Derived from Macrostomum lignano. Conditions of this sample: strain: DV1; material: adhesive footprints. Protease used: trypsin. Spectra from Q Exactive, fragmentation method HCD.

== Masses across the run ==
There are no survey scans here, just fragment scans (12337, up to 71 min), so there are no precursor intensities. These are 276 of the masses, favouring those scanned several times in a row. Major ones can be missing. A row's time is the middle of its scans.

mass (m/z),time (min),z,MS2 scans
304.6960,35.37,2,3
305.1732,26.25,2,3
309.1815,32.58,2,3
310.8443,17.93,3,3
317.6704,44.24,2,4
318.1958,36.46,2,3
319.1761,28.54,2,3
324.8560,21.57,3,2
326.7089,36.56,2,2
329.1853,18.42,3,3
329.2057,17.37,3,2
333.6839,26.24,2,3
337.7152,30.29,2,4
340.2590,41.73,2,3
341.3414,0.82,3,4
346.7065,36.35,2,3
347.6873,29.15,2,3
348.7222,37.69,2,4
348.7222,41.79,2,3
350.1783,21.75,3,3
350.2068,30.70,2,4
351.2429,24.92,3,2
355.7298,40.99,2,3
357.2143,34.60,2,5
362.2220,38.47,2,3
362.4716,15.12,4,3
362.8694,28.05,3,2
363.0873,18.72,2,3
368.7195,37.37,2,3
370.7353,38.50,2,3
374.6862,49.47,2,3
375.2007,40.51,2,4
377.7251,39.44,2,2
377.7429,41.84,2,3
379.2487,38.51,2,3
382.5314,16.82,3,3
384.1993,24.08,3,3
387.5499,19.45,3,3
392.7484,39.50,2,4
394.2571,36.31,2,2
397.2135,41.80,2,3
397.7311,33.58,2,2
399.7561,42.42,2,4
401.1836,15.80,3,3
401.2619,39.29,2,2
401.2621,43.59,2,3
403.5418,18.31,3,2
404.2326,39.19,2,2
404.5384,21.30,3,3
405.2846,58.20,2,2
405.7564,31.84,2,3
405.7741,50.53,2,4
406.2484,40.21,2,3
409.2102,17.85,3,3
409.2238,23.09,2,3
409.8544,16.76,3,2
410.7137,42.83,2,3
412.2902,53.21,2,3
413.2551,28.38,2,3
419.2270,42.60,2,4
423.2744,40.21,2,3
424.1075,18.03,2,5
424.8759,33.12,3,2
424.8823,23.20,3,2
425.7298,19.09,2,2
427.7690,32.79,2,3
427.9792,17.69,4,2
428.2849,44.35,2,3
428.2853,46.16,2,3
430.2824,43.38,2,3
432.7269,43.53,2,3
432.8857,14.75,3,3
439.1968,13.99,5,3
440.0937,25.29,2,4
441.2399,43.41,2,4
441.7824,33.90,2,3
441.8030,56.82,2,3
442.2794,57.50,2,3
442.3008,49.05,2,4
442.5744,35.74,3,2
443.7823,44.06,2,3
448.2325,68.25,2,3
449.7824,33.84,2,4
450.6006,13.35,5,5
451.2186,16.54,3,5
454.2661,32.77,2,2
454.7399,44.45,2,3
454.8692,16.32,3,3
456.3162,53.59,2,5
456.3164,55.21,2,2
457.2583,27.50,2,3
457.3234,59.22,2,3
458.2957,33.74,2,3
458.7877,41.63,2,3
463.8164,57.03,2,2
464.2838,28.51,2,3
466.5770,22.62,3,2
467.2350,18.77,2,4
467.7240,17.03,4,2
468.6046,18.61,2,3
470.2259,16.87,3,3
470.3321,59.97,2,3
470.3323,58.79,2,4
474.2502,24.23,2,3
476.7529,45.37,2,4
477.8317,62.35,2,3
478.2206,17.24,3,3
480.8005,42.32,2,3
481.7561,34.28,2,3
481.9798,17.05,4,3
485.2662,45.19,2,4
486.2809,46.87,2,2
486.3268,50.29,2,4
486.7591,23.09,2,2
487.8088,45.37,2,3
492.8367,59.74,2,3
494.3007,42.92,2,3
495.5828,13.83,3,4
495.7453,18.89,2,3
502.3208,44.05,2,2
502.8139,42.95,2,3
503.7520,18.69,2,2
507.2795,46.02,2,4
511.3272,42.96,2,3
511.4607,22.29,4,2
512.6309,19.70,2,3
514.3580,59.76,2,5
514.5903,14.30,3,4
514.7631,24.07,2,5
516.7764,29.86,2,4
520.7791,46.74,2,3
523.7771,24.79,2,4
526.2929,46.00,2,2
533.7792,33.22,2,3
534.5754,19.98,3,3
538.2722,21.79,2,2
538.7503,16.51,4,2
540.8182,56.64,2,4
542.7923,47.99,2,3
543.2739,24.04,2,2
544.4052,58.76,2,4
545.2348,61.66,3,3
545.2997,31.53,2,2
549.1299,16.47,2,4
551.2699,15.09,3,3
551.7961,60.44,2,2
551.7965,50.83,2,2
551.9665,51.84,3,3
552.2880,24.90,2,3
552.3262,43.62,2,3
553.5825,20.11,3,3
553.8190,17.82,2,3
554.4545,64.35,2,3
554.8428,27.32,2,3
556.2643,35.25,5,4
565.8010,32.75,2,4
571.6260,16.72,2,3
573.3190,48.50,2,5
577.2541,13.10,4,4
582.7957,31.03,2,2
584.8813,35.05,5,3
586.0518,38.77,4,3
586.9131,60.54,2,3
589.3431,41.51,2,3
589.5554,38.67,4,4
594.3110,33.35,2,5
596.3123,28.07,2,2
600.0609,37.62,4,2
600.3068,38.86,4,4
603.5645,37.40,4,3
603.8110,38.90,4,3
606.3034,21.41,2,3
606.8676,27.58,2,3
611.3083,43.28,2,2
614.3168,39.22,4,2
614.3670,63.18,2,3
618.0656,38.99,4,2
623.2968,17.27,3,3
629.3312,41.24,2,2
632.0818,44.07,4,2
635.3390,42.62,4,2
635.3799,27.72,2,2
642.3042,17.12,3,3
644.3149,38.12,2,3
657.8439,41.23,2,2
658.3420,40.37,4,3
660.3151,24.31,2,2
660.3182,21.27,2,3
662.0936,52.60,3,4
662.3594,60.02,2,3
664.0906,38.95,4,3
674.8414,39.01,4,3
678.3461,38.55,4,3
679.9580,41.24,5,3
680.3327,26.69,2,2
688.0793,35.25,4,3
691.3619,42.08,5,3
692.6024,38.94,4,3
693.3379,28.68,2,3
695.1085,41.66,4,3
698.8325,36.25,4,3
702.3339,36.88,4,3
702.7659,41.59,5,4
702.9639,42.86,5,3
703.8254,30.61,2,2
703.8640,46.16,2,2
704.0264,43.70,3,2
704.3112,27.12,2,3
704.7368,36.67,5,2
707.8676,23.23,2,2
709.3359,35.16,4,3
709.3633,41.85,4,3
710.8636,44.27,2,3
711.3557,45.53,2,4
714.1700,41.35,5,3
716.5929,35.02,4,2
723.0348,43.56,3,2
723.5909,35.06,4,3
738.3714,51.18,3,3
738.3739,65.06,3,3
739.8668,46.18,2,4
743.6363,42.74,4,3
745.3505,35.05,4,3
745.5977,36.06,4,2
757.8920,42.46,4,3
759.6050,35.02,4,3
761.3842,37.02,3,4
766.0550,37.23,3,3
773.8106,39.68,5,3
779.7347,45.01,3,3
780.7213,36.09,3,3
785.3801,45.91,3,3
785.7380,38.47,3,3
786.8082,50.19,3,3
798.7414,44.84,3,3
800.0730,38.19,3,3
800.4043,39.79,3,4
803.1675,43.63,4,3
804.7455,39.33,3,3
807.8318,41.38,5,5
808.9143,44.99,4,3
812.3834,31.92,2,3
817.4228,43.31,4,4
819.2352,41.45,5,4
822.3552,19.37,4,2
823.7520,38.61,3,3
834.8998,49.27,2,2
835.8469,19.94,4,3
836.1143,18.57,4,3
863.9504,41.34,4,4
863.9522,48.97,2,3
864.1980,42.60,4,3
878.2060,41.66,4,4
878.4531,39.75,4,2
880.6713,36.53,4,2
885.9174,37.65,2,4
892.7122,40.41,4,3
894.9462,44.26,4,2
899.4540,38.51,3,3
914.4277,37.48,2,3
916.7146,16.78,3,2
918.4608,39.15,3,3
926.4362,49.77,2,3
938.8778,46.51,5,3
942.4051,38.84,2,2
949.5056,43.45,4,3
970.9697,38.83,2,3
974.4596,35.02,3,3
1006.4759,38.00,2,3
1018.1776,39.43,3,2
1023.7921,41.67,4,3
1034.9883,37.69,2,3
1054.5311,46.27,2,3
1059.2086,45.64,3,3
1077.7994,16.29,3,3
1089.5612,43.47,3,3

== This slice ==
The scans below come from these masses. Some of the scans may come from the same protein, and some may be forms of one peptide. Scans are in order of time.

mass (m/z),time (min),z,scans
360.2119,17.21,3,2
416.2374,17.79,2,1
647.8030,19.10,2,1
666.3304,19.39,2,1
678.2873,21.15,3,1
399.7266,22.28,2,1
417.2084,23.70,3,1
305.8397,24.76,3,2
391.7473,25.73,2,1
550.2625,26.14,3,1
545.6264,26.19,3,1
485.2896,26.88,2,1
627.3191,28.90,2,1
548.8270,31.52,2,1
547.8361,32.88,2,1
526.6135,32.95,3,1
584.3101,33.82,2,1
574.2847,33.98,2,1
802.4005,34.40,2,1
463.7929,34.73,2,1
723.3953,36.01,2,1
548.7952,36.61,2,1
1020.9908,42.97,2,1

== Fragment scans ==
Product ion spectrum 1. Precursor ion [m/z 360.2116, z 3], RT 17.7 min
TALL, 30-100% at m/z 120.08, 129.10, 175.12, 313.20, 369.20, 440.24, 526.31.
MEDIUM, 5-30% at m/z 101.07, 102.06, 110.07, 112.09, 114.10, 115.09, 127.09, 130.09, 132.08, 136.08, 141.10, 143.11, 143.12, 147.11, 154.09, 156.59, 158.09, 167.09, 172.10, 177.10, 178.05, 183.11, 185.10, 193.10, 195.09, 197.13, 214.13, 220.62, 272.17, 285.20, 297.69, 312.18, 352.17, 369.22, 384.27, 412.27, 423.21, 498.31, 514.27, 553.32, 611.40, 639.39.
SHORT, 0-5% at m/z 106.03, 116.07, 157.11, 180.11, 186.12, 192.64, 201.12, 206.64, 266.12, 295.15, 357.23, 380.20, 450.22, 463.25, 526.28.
First choice: QRQLLQHR, probable, 85%
Fragment matches: y1 +R 175.12 | y2 +H 312.18 | y2^2 156.59 | y3 +Q 440.24 | y3^2 220.62 | y4 +L 553.32 | b4 526.31 | b5 +L 639.39 | y1-H2O 157.11 | y1-NH3 158.09 | y2-NH3 295.15 | y3-NH3 423.21 | a1 101.07 | a4 498.31 | a5 611.40 | H immonium 110.07 | R-NH3 immonium 112.09

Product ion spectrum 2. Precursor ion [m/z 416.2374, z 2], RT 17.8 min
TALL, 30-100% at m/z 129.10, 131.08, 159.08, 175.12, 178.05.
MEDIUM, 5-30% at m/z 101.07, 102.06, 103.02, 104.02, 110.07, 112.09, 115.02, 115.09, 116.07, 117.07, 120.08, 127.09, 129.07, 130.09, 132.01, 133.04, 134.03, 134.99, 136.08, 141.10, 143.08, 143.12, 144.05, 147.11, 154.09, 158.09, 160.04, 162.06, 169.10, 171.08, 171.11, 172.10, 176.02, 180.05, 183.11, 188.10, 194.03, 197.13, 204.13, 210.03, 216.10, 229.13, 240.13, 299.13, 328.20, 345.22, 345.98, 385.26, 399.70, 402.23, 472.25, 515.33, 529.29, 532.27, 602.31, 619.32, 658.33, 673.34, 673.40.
First choice: SAGTVAVAR, probable, 90%
Fragment matches: y1 +R 175.12 | y3 +VA 345.22 | y5 +VA 515.33 | y7 +GT 673.40 | b2 +SA 159.08 | b3 +G 216.10 | y1-NH3 158.09 | y2-NH3 229.13 | y3-NH3 328.20 | b4-H2O 299.13 | a2 131.08 | a3 188.10 | R-NH3 immonium 112.09

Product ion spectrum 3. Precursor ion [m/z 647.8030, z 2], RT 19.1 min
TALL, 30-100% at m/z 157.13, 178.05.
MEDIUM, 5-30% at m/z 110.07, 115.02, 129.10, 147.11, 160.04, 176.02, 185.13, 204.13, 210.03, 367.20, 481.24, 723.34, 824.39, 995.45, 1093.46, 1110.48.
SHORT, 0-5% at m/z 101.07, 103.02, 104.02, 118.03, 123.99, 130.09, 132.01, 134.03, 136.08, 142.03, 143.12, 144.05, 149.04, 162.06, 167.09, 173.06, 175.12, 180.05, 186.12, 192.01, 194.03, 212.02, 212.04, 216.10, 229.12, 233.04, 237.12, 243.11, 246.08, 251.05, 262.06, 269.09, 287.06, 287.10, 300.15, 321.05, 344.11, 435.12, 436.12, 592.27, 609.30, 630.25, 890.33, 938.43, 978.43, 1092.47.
First choice: AIDGNTNQNYGK, secure, 99%
Fragment matches: y1 +K 147.11 | y2 +G 204.13 | y3 +Y 367.20 | y4 +N 481.24 | y5 +Q 609.30 | y6 +N 723.34 | y7 +T 824.39 | y8 +N 938.43 | y9 +G 995.45 | y10 +D 1110.48 | b2 +AI 185.13 | b3 +D 300.15 | y1-H2O 129.10 | y1-NH3 130.09 | y2-H2O 186.12 | y5-NH3 592.27 | y9-NH3 978.43 | y10-H2O 1092.47 | y10-NH3 1093.46 | a2 157.13 | internal-DG 173.06 | internal-NT 216.10 | internal-ID 229.12 | internal-NQ 243.11 | internal-DGN 287.10 | Q immonium 101.07 | Y immonium 136.08

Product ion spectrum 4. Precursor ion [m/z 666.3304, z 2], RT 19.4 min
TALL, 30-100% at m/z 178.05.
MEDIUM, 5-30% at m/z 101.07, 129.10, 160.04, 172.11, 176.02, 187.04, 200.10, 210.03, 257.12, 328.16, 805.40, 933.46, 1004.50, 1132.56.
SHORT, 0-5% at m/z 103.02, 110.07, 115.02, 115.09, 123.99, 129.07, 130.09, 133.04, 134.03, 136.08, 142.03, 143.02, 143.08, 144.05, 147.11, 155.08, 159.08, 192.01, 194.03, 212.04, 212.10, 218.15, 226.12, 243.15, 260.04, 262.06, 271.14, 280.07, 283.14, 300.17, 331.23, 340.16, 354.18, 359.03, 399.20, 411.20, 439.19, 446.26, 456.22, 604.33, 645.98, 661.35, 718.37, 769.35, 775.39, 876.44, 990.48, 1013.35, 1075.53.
First choice: (+57.02)-AAGAAGASGGGTDLAK, probable, 85%
Fragment matches: y1 +K 147.11 | y2 +A 218.15 | y3 +L 331.23 | y4 +D 446.26 | y6 +GT 604.33 | y7 +G 661.35 | y8 +G 718.37 | y9 +S 805.40 | y10 +A 876.44 | y11 +G 933.46 | y12 +A 1004.50 | y13 +A 1075.53 | y14 +G 1132.56 | b1 +(+57.02)-A 129.07 | b2 +A 200.10 | b3 +G 257.12 | b4 +A 328.16 | b5 +A 399.20 | b6 +G 456.22 | y1-H2O 129.10 | y1-NH3 130.09 | a1 101.07 | a2 172.11 | a4 300.17 | internal-AA-CO 115.09 | internal-AA 143.08 | internal-AS 159.08 | internal-AGAA 271.14

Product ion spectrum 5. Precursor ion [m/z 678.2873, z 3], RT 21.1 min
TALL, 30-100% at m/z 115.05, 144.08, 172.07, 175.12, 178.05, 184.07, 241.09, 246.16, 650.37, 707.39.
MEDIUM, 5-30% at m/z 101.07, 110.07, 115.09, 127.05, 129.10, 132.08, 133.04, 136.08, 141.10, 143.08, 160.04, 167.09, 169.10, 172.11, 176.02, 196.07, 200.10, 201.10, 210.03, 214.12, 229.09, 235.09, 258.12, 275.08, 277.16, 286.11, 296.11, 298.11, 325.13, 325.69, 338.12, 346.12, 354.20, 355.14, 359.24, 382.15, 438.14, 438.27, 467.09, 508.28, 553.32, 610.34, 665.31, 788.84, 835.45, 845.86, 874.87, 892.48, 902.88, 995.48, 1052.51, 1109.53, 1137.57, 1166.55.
First choice: no peptide assigned

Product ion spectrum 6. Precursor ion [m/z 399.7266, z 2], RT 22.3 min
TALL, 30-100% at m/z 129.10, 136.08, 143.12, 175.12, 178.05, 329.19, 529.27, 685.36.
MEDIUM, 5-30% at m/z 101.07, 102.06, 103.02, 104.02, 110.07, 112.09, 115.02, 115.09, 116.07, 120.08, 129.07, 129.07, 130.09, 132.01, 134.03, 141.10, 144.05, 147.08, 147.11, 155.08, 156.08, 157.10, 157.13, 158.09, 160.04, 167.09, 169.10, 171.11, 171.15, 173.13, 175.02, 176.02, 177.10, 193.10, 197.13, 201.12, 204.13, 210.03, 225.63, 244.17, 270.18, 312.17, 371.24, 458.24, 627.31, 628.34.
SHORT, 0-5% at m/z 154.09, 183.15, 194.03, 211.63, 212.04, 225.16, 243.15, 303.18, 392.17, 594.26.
First choice: LGVAEPGR, secure, 99%
Fragment matches: y1 +R 175.12 | y3 +PG 329.19 | y4 +E 458.24 | y5 +A 529.27 | y6 +V 628.34 | y7 +G 685.36 | b2 +LG 171.11 | b3 +V 270.18 | y1-NH3 158.09 | y3-NH3 312.17 | a2 143.12 | E immonium 102.06 | R-NH3 immonium 112.09

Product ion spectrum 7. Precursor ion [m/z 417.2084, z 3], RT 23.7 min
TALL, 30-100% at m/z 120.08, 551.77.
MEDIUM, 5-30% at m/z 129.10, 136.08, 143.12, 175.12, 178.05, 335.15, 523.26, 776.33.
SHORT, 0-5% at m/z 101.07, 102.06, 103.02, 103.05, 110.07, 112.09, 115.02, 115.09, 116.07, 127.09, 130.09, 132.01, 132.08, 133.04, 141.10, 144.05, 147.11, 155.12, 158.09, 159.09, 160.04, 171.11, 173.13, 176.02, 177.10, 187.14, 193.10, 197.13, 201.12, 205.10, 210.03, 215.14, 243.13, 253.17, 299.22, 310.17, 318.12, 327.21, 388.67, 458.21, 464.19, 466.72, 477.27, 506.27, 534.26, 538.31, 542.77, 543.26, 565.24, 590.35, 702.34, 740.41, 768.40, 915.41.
First choice: FGIRPNTEC(+57.02)R, secure, 99%
Fragment matches: y1 +R 175.12 | y2 +C(+57.02) 335.15 | y3 +E 464.19 | y4 +T 565.24 | y6 +PN 776.33 | y6^2 388.67 | y7^2 +R 466.72 | y8^2 +I 523.26 | y9^2 +G 551.77 | b2 +FG 205.10 | y1-NH3 158.09 | y2-NH3 318.12 | y7-NH3 915.41 | y7-NH3^2 458.21 | y9-H2O^2 542.77 | y9-NH3^2 543.26 | a2 177.10 | internal-GI-CO 143.12 | internal-GI 171.11 | internal-GIR 327.21 | E immonium 102.06 | R-NH3 immonium 112.09 | F immonium 120.08 | C(cam) immonium 133.04

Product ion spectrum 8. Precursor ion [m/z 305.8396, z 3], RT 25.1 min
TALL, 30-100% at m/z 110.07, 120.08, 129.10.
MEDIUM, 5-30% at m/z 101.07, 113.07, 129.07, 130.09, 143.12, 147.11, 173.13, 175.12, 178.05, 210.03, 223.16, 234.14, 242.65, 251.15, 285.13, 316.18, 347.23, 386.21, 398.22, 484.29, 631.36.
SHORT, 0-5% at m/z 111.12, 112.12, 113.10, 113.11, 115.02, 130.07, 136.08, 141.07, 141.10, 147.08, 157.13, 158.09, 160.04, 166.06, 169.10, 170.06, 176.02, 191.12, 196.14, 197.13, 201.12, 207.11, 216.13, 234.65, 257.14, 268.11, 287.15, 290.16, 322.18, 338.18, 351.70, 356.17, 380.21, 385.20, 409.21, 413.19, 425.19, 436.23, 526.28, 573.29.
First choice: (+57.02)-VGAFHISK, probable, 90%
Fragment matches: y1 +K 147.11 | y2 +S 234.14 | y3 +I 347.23 | y4 +H 484.29 | y4^2 242.65 | y5 +F 631.36 | y5^2 316.18 | y6^2 +A 351.70 | y7^2 +G 380.21 | y1-NH3 130.09 | y2-H2O 216.13 | a1 129.10 | internal-GA-CO 101.07 | internal-GA 129.07 | internal-IS-CO 173.13 | internal-IS 201.12 | internal-HI-CO 223.16 | internal-HI 251.15 | internal-FH-CO 257.14 | internal-FH 285.13 | internal-HIS 338.18 | internal-AFH 356.17 | internal-FHI 398.22 | internal-GAFH 413.19 | H immonium 110.07 | F immonium 120.08

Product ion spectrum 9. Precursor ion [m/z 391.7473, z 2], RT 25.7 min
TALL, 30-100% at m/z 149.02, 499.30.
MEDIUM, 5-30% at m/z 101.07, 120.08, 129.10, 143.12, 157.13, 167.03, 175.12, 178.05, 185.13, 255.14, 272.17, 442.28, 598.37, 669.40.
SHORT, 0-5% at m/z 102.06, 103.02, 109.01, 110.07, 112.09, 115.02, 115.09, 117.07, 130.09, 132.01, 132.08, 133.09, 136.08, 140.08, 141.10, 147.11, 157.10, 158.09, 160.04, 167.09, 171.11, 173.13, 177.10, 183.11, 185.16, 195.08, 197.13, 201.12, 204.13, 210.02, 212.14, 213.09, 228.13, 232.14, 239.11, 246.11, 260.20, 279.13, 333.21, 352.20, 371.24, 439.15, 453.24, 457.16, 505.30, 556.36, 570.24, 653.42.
First choice: LAVGAVPR, secure, 98%
Fragment matches: y1 +R 175.12 | y2 +P 272.17 | y3 +V 371.24 | y4 +A 442.28 | y5 +G 499.30 | y6 +V 598.37 | y7 +A 669.40 | b2 +LA 185.13 | y1-NH3 158.09 | y2-NH3 255.14 | a2 157.13 | internal-AVG 228.13 | R-NH3 immonium 112.09

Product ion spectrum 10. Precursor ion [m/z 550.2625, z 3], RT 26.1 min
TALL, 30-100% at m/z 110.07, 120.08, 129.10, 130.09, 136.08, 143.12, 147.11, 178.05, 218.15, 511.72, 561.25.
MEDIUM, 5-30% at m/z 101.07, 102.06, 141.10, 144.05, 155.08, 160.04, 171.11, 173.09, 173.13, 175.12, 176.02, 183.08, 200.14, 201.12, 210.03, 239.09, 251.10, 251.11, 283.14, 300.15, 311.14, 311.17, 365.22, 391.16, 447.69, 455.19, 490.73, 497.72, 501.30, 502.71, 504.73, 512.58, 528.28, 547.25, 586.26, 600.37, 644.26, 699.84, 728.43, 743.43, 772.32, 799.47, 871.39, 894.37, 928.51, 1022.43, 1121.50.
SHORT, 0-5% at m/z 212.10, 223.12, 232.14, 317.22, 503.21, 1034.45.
First choice: (+42.01)-AHQDREDQVYFAK, secure, 99%
Fragment matches: y1 +K 147.11 | y2 +A 218.15 | y3 +F 365.22 | y4 +Y 528.28 | y11^2 699.84 | y12^3 +H 512.58 | b2 +(+42.01)-AH 251.11 | b7 894.37 | b7^2 447.69 | b8 +Q 1022.43 | b8^2 511.72 | b9 +V 1121.50 | b9^2 561.25 | y1-H2O 129.10 | y1-NH3 130.09 | y2-H2O 200.14 | y2-NH3 201.12 | b8-H2O^2 502.71 | b8-NH3^2 503.21 | a2 223.12 | internal-YF-CO 283.14 | internal-YF 311.14 | Q immonium 101.07 | E immonium 102.06 | H immonium 110.07 | F immonium 120.08 | Y immonium 136.08

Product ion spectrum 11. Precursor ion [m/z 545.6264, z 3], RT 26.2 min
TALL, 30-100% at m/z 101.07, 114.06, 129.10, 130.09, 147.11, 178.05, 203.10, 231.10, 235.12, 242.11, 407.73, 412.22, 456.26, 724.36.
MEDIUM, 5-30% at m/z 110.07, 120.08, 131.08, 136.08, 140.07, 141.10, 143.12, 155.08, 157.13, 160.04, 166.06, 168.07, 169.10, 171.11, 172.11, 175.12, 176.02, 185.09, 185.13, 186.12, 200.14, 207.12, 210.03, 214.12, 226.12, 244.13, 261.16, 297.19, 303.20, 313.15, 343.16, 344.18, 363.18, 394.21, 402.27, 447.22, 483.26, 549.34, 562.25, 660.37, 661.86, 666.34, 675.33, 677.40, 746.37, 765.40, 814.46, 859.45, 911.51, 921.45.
First choice: (+42.01)-AQAPAKDPHQFVGVK, secure, 99%
Fragment matches: y1 +K 147.11 | y3 +GV 303.20 | y4 +V 402.27 | y5 +F 549.34 | y6 +Q 677.40 | y7 +H 814.46 | y7^2 407.73 | y8 +P 911.51 | y8^2 456.26 | y12^2 661.86 | b1 +(+42.01)-A 114.06 | b2 +Q 242.11 | b3 +A 313.15 | b7 724.36 | y1-H2O 129.10 | y1-NH3 130.09 | y6-NH3 660.37 | a2 214.12 | internal-PAK 297.19 | internal-PHQ 363.18 | internal-PAKD 412.22 | internal-PHQFVG 666.34 | Q immonium 101.07 | H immonium 110.07 | F immonium 120.08

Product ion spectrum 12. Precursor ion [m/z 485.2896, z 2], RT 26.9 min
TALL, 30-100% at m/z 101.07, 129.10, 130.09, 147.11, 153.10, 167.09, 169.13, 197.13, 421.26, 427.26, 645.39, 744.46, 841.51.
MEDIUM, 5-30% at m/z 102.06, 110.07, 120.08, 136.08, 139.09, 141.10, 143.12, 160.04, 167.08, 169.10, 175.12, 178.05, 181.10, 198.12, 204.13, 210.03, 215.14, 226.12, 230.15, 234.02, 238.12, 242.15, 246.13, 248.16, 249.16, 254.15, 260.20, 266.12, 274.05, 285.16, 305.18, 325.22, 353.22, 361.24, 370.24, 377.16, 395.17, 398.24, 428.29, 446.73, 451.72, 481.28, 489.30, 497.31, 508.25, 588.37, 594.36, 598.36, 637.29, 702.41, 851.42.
First choice: (+57.02)-APVGVGALTK, probable, 85%
Fragment matches: y1 +K 147.11 | y2 +T 248.16 | y3 +L 361.24 | y5 +GA 489.30 | y6 +V 588.37 | y7 +G 645.39 | y8 +V 744.46 | y9 +P 841.51 | y9^2 421.26 | b2 +(+57.02)-AP 226.12 | b5 +VGV 481.28 | y1-H2O 129.10 | y1-NH3 130.09 | y2-H2O 230.15 | a1 101.07 | a2 198.12 | internal-GAL 242.15 | internal-PVG 254.15 | internal-GVGA 285.16 | internal-PVGV 353.22

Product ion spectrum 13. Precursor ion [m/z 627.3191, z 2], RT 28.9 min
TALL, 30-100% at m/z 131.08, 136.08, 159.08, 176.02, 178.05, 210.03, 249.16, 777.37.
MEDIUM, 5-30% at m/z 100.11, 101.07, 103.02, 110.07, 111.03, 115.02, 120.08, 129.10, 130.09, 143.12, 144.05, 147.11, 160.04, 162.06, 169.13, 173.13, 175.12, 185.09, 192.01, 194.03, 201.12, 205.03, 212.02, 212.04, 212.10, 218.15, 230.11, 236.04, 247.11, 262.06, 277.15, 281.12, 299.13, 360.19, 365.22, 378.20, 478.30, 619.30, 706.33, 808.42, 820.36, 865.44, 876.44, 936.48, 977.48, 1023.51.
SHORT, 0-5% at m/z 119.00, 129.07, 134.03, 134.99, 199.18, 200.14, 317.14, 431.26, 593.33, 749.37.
First choice: LYTVASGNLC(+57.02)R, secure, 98%
Fragment matches: y1 +R 175.12 | y5 619.30 | y6 +S 706.33 | y7 +A 777.37 | y8 +V 876.44 | y9 +T 977.48 | b2 +LY 277.15 | b3 +T 378.20 | b3-H2O 360.19 | a2 249.16 | Y immonium 136.08

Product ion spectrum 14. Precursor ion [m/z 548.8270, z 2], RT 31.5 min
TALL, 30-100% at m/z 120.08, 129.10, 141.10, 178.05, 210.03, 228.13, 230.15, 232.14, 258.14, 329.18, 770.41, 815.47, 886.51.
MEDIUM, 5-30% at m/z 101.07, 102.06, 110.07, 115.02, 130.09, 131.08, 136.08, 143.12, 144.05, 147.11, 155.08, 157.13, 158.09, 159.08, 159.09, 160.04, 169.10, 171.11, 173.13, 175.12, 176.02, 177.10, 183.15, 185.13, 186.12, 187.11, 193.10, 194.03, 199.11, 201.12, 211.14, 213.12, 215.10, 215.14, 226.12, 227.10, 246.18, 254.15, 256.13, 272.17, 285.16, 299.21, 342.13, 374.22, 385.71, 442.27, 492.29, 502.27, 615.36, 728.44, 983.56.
First choice: LPASLLQAQR, secure, 99%
Fragment matches: y1 +R 175.12 | y3 +AQ 374.22 | y4 +Q 502.27 | y5 +L 615.36 | y6 +L 728.44 | y7 +S 815.47 | y8 +A 886.51 | y9 +P 983.56 | y9^2 492.29 | b2 +LP 211.14 | y1-NH3 158.09 | a2 183.15 | Q immonium 101.07

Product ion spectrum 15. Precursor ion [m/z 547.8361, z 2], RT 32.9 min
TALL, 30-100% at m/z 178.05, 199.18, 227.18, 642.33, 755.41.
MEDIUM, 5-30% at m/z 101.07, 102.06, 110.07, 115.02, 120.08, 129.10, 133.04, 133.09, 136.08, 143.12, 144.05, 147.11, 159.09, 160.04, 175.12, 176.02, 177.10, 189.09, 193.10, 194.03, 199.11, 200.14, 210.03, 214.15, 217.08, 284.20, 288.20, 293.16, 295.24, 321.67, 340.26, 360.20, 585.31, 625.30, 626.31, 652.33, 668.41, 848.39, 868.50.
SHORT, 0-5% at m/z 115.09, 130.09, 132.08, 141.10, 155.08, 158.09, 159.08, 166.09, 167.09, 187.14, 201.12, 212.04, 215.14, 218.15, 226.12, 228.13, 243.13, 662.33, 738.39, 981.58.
First choice: LLIIGPQGQR, secure, 99%
Fragment matches: y1 +R 175.12 | y3 +GQ 360.20 | y5 +PQ 585.31 | y5^2 293.16 | y6 +G 642.33 | y6^2 321.67 | y7 +I 755.41 | y8 +I 868.50 | y9 +L 981.58 | b2 +LL 227.18 | b3 +I 340.26 | y1-NH3 158.09 | y6-NH3 625.30 | y7-NH3 738.39 | a2 199.18 | internal-GP 155.08 | internal-PQ 226.12 | internal-IIG 284.20 | Q immonium 101.07

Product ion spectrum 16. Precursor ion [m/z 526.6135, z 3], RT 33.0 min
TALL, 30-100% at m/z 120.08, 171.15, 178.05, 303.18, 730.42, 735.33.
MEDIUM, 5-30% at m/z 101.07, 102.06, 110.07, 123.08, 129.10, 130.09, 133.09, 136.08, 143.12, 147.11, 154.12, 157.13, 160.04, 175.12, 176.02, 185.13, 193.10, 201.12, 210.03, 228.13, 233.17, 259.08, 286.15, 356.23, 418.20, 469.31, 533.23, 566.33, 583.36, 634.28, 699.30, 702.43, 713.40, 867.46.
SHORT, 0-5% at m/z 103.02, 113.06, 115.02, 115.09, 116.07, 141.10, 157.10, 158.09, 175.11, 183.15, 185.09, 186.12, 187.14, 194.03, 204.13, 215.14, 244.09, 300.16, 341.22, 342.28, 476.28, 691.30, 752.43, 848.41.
First choice: KGVAINFITTDDQR, secure, 99%
Fragment matches: y1 +R 175.12 | y2 +Q 303.18 | y3 +D 418.20 | y4 +D 533.23 | y5 +T 634.28 | y6 +T 735.33 | y7 +I 848.41 | b2 +KG 186.12 | b4 +VA 356.23 | b5 +I 469.31 | b6 +N 583.36 | b7 +F 730.42 | y1-NH3 158.09 | y2-NH3 286.15 | b6-NH3 566.33 | b7-NH3 713.40 | a7 702.43 | internal-GV-CO 129.10 | internal-GV 157.10 | internal-AI-CO 157.13 | internal-AI 185.13 | internal-IT-CO 187.14 | internal-IT 215.14 | internal-IN 228.13 | internal-DQ 244.09 | internal-GVAI 341.22 | Q immonium 101.07 | F immonium 120.08

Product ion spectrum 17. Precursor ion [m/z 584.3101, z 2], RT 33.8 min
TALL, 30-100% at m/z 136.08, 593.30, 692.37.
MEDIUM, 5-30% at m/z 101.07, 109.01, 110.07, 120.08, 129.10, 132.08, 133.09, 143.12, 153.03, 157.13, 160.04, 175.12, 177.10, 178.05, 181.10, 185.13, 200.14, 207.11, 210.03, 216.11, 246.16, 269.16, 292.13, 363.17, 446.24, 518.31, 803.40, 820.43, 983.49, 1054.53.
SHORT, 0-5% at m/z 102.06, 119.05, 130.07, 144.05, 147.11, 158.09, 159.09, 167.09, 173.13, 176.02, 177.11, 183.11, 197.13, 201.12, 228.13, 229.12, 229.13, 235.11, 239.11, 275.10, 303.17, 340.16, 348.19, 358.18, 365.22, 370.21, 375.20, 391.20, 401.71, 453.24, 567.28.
First choice: IAYQVFAEAR, secure, 99%
Fragment matches: y1 +R 175.12 | y2 +A 246.16 | y3 +E 375.20 | y4 +A 446.24 | y5 +F 593.30 | y6 +V 692.37 | y7 +Q 820.43 | y8 +Y 983.49 | y9 +A 1054.53 | b2 +IA 185.13 | b3 +Y 348.19 | y1-NH3 158.09 | y2-NH3 229.13 | y3-NH3 358.18 | y7-NH3 803.40 | y7-H2O^2 401.71 | a2 157.13 | internal-QV-CO 200.14 | internal-AY-CO 207.11 | internal-QV 228.13 | internal-AY 235.11 | internal-YQ 292.13 | internal-AYQ 363.17 | internal-YQV 391.20 | Q immonium 101.07 | E immonium 102.06 | F immonium 120.08 | Y immonium 136.08

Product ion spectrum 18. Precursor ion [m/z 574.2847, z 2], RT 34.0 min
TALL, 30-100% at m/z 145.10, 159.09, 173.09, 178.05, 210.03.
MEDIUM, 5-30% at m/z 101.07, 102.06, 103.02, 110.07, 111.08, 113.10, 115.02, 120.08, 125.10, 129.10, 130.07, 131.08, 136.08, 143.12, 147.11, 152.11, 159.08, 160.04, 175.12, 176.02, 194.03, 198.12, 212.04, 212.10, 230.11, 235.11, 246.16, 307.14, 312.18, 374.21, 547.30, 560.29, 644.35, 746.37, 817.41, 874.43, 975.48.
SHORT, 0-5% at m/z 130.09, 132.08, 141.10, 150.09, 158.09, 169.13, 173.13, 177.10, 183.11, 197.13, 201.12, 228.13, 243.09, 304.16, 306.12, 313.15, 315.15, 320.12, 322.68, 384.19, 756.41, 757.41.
First choice: TATGAWWQAR, secure, 99%
Fragment matches: y1 +R 175.12 | y2 +A 246.16 | y3 +Q 374.21 | y4 +W 560.29 | y5 +W 746.37 | y6 +A 817.41 | y7 +G 874.43 | y8 +T 975.48 | b2 +TA 173.09 | y1-NH3 158.09 | b4-H2O 313.15 | b5-H2O 384.19 | a2 145.10 | internal-ATG-H2O 212.10 | internal-ATG 230.11 | internal-GAW 315.15 | Q immonium 101.07 | W immonium 159.09

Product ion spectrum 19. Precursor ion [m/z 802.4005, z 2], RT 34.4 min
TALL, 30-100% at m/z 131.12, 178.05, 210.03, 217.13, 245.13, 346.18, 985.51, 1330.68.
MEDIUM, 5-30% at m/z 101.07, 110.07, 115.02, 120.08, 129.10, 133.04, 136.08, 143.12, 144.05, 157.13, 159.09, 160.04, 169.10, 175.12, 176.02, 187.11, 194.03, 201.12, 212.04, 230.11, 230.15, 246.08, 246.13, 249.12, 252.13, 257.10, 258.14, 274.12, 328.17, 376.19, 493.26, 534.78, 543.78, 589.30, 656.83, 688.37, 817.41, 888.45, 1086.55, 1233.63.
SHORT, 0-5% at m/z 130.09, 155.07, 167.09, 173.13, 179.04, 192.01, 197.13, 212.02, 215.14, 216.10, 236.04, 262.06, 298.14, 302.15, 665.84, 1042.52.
First choice: LC(+57.02)PFTPAEVNVSNR, secure, 99%
Fragment matches: y1 +R 175.12 | y3 +SN 376.19 | y5 +NV 589.30 | y6 +V 688.37 | y7 +E 817.41 | y8 +A 888.45 | y9 +P 985.51 | y9^2 493.26 | y10 +T 1086.55 | y10^2 543.78 | y11 +F 1233.63 | y12 +P 1330.68 | y12^2 665.84 | b2 +LC(+57.02) 274.12 | y10-H2O^2 534.78 | y12-H2O^2 656.83 | a2 246.13 | internal-PAE 298.14 | internal-PFT-H2O 328.17 | internal-PFT 346.18 | F immonium 120.08 | C(cam) immonium 133.04

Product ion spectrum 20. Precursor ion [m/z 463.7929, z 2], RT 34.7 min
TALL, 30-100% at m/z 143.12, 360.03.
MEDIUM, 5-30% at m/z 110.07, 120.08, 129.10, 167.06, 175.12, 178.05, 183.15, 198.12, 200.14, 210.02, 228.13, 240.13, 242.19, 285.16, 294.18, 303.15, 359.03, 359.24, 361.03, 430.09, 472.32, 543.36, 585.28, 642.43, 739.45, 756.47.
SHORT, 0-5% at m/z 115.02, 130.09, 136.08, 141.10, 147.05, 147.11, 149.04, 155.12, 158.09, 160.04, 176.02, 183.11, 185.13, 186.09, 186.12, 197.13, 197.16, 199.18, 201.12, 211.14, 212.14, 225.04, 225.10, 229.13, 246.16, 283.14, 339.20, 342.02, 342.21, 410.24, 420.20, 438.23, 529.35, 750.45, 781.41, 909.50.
First choice: (+57.02)-LNVAILAR, probable, 90%
Fragment matches: y1 +R 175.12 | y2 +A 246.16 | y3 +L 359.24 | y4 +I 472.32 | y5 +A 543.36 | y6 +V 642.43 | y7 +N 756.47 | b2 +(+57.02)-LN 285.16 | y1-NH3 158.09 | y2-NH3 229.13 | y3-NH3 342.21 | y7-NH3 739.45 | b4-NH3 438.23 | a1 143.12 | internal-AI 185.13

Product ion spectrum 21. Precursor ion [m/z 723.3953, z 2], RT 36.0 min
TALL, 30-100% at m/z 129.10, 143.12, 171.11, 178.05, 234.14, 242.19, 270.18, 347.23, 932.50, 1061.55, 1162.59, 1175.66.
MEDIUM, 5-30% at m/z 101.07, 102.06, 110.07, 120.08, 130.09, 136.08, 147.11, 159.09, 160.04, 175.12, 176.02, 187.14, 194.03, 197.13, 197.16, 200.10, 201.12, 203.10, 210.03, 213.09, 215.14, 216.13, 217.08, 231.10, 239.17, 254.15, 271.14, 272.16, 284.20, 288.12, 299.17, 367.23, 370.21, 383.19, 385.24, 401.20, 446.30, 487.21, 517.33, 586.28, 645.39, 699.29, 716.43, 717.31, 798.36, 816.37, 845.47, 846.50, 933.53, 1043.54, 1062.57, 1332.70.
First choice: IGITESEAQAVLSK, secure, 99%
Fragment matches: y1 +K 147.11 | y2 +S 234.14 | y3 +L 347.23 | y4 +V 446.30 | y5 +A 517.33 | y6 +Q 645.39 | y7 +A 716.43 | y8 +E 845.47 | y9 +S 932.50 | y10 +E 1061.55 | y11 +T 1162.59 | y13 +GI 1332.70 | b2 +IG 171.11 | b3 +I 284.20 | b4 +T 385.24 | y1-H2O 129.10 | y1-NH3 130.09 | y2-H2O 216.13 | y10-H2O 1043.54 | b4-H2O 367.23 | a2 143.12 | internal-IT-CO 187.14 | internal-IT-H2O 197.13 | internal-AQ 200.10 | internal-LS 201.12 | internal-TE-CO 203.10 | internal-TE-H2O 213.09 | internal-IT 215.14 | internal-ES 217.08 | internal-TE 231.10 | internal-GIT-H2O 254.15 | internal-AQA 271.14 | internal-GIT 272.16 | internal-SEA 288.12 | internal-QAV 299.17 | internal-AQAV 370.21 | internal-GITE 401.20 | Q immonium 101.07 | E immonium 102.06

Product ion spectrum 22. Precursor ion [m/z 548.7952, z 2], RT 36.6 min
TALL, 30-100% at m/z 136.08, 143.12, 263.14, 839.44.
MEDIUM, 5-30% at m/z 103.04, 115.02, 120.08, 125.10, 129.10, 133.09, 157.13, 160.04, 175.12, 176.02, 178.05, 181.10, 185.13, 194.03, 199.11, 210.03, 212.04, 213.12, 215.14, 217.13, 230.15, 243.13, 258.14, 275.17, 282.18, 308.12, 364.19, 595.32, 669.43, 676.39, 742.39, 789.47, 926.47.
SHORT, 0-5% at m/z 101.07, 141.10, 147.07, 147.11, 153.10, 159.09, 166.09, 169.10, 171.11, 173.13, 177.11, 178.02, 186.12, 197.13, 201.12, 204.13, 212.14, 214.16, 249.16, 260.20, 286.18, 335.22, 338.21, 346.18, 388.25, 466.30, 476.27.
First choice: SGYLSLSELK, probable, 90%
Fragment matches: y1 +K 147.11 | y2 +L 260.20 | y4 +SE 476.27 | y6 +SL 676.39 | y7 +L 789.47 | b3 +SGY 308.12 | y1-H2O 129.10 | y5-H2O^2 286.18 | Y immonium 136.08

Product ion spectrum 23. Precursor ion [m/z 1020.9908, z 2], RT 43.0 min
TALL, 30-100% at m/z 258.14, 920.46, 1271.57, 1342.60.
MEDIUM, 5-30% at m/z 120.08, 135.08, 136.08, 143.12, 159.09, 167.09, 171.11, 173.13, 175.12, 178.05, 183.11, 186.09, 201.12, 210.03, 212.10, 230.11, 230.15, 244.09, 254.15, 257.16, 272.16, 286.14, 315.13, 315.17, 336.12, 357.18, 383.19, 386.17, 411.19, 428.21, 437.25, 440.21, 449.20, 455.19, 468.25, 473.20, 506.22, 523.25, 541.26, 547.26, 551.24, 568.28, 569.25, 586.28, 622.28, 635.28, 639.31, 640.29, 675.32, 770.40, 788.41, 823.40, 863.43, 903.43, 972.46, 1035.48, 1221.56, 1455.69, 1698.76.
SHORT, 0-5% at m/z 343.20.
First choice: LSAANELAPSDSDWFYVR, secure, 99%
Fragment matches: y1 +R 175.12 | y3 +YV 437.25 | y7 972.46 | y11 1342.60 | y12 +L 1455.69 | y14 +NE 1698.76 | b2 +LS 201.12 | b3 +A 272.16 | b4 +A 343.20 | b6 +NE 586.28 | b8 +LA 770.40 | b13 1271.57 | y2-NH3 257.16 | b2-H2O 183.11 | b3-H2O 254.15 | b5-NH3 440.21 | b6-NH3 569.25 | a2 173.13 | internal-AN 186.09 | internal-SAA-H2O 212.10 | internal-SAA 230.11 | internal-NE 244.09 | internal-ANE 315.13 | internal-NEL 357.18 | internal-AANE 386.17 | internal-ANEL 428.21 | F immonium 120.08 | Y immonium 136.08 | W immonium 159.09

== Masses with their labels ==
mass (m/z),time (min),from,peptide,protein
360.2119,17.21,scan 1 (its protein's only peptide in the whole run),QRQLLQHR,G_PROTEIN_RECEP_F1_2 domain-containing protein (A0A1I8FSG9) (rests on one peptide)
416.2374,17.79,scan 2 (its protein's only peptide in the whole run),SAGTVAVAR,dihydropyrimidinase (A0A267DVC6) (rests on one peptide)
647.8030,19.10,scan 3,AIDGNTNQNYGK,WSC domain-containing protein (A0A267EIJ4)
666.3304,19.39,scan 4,(+57.02)-AAGAAGASGGGTDLAK,NAC-A/B domain-containing protein (A0A1I8H889)
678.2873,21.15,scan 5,unassigned,-
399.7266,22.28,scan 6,LGVAEPGR,"1,4-alpha-glucan branching enzyme (A0A267G1H5)"
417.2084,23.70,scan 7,FGIRPNTEC(+57.02)R,WSC domain-containing protein (A0A267EIJ4)
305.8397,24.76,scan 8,(+57.02)-VGAFHISK,Protein virilizer (A0A1I8G339)
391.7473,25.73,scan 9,LAVGAVPR,transketolase (A0A267FS13)
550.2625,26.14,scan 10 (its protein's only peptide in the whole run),(+42.01)-AHQDREDQVYFAK,Uncharacterized protein (A0A267E929) (rests on one peptide)
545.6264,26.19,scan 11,(+42.01)-AQAPAKDPHQFVGVK,Small ribosomal subunit protein eS19 (A0A1I8H6S6)
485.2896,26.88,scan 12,(+57.02)-APVGVGALTK,Small ribosomal subunit protein eS19 (A0A1I8H6S6)
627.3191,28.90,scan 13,LYTVASGNLC(+57.02)R,WSC domain-containing protein (A0A267EIJ4)
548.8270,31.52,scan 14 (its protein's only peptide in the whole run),LPASLLQAQR,"6-phosphogluconate dehydrogenase, decarboxylating (A0A267ELM4) (rests on one peptide)"
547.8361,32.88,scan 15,LLIIGPQGQR,"1,4-alpha-glucan branching enzyme (A0A267G1H5)"
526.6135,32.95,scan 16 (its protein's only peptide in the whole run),KGVAINFITTDDQR,RNA helicase (A0A1I8H9C3) (rests on one peptide)
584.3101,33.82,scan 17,IAYQVFAEAR,Small ribosomal subunit protein eS19 (A0A1I8H6S6)
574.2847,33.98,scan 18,TATGAWWQAR,WSC domain-containing protein (A0A267EIJ4)
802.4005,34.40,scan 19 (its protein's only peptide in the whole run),LC(+57.02)PFTPAEVNVSNR,ML domain-containing protein (A0A1I8HBB5) (rests on one peptide)
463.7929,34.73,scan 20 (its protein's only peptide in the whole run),(+57.02)-LNVAILAR,Aminopeptidase (A0A1I8JMB8) (rests on one peptide)
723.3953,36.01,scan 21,IGITESEAQAVLSK,EF-hand domain-containing protein (A0A267GJF4)
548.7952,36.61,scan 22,SGYLSLSELK,EF-hand domain-containing protein (A0A267GJF4)
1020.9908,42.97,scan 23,LSAANELAPSDSDWFYVR,Small ribosomal subunit protein eS19 (A0A1I8H6S6)

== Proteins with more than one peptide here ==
- Scans 3, 7, 13 and 18: 4 peptides of WSC domain-containing protein (BOX15_Mlig020147g1, A0A267EIJ4). These scans cover residues 35-44, 255-266, 521-531 and 1899-1908 of its 4054 residues.
- Scans 6 and 15: 2 peptides of 1,4-alpha-glucan branching enzyme (BOX15_Mlig017248g1, A0A267G1H5). These scans cover residues 129-138 and 627-634 of its 692 residues.
- Scans 11, 12, 17 and 23: 4 peptides of Small ribosomal subunit protein eS19 (A0A1I8H6S6). These scans cover residues 705-719, 751-768, 780-789 and 846-855 of its 857 residues.
- Scans 21 and 22: 2 peptides of EF-hand domain-containing protein (BOX15_Mlig023125g1, A0A267GJF4). These scans cover residues 21-30 and 36-49 of its 68 residues.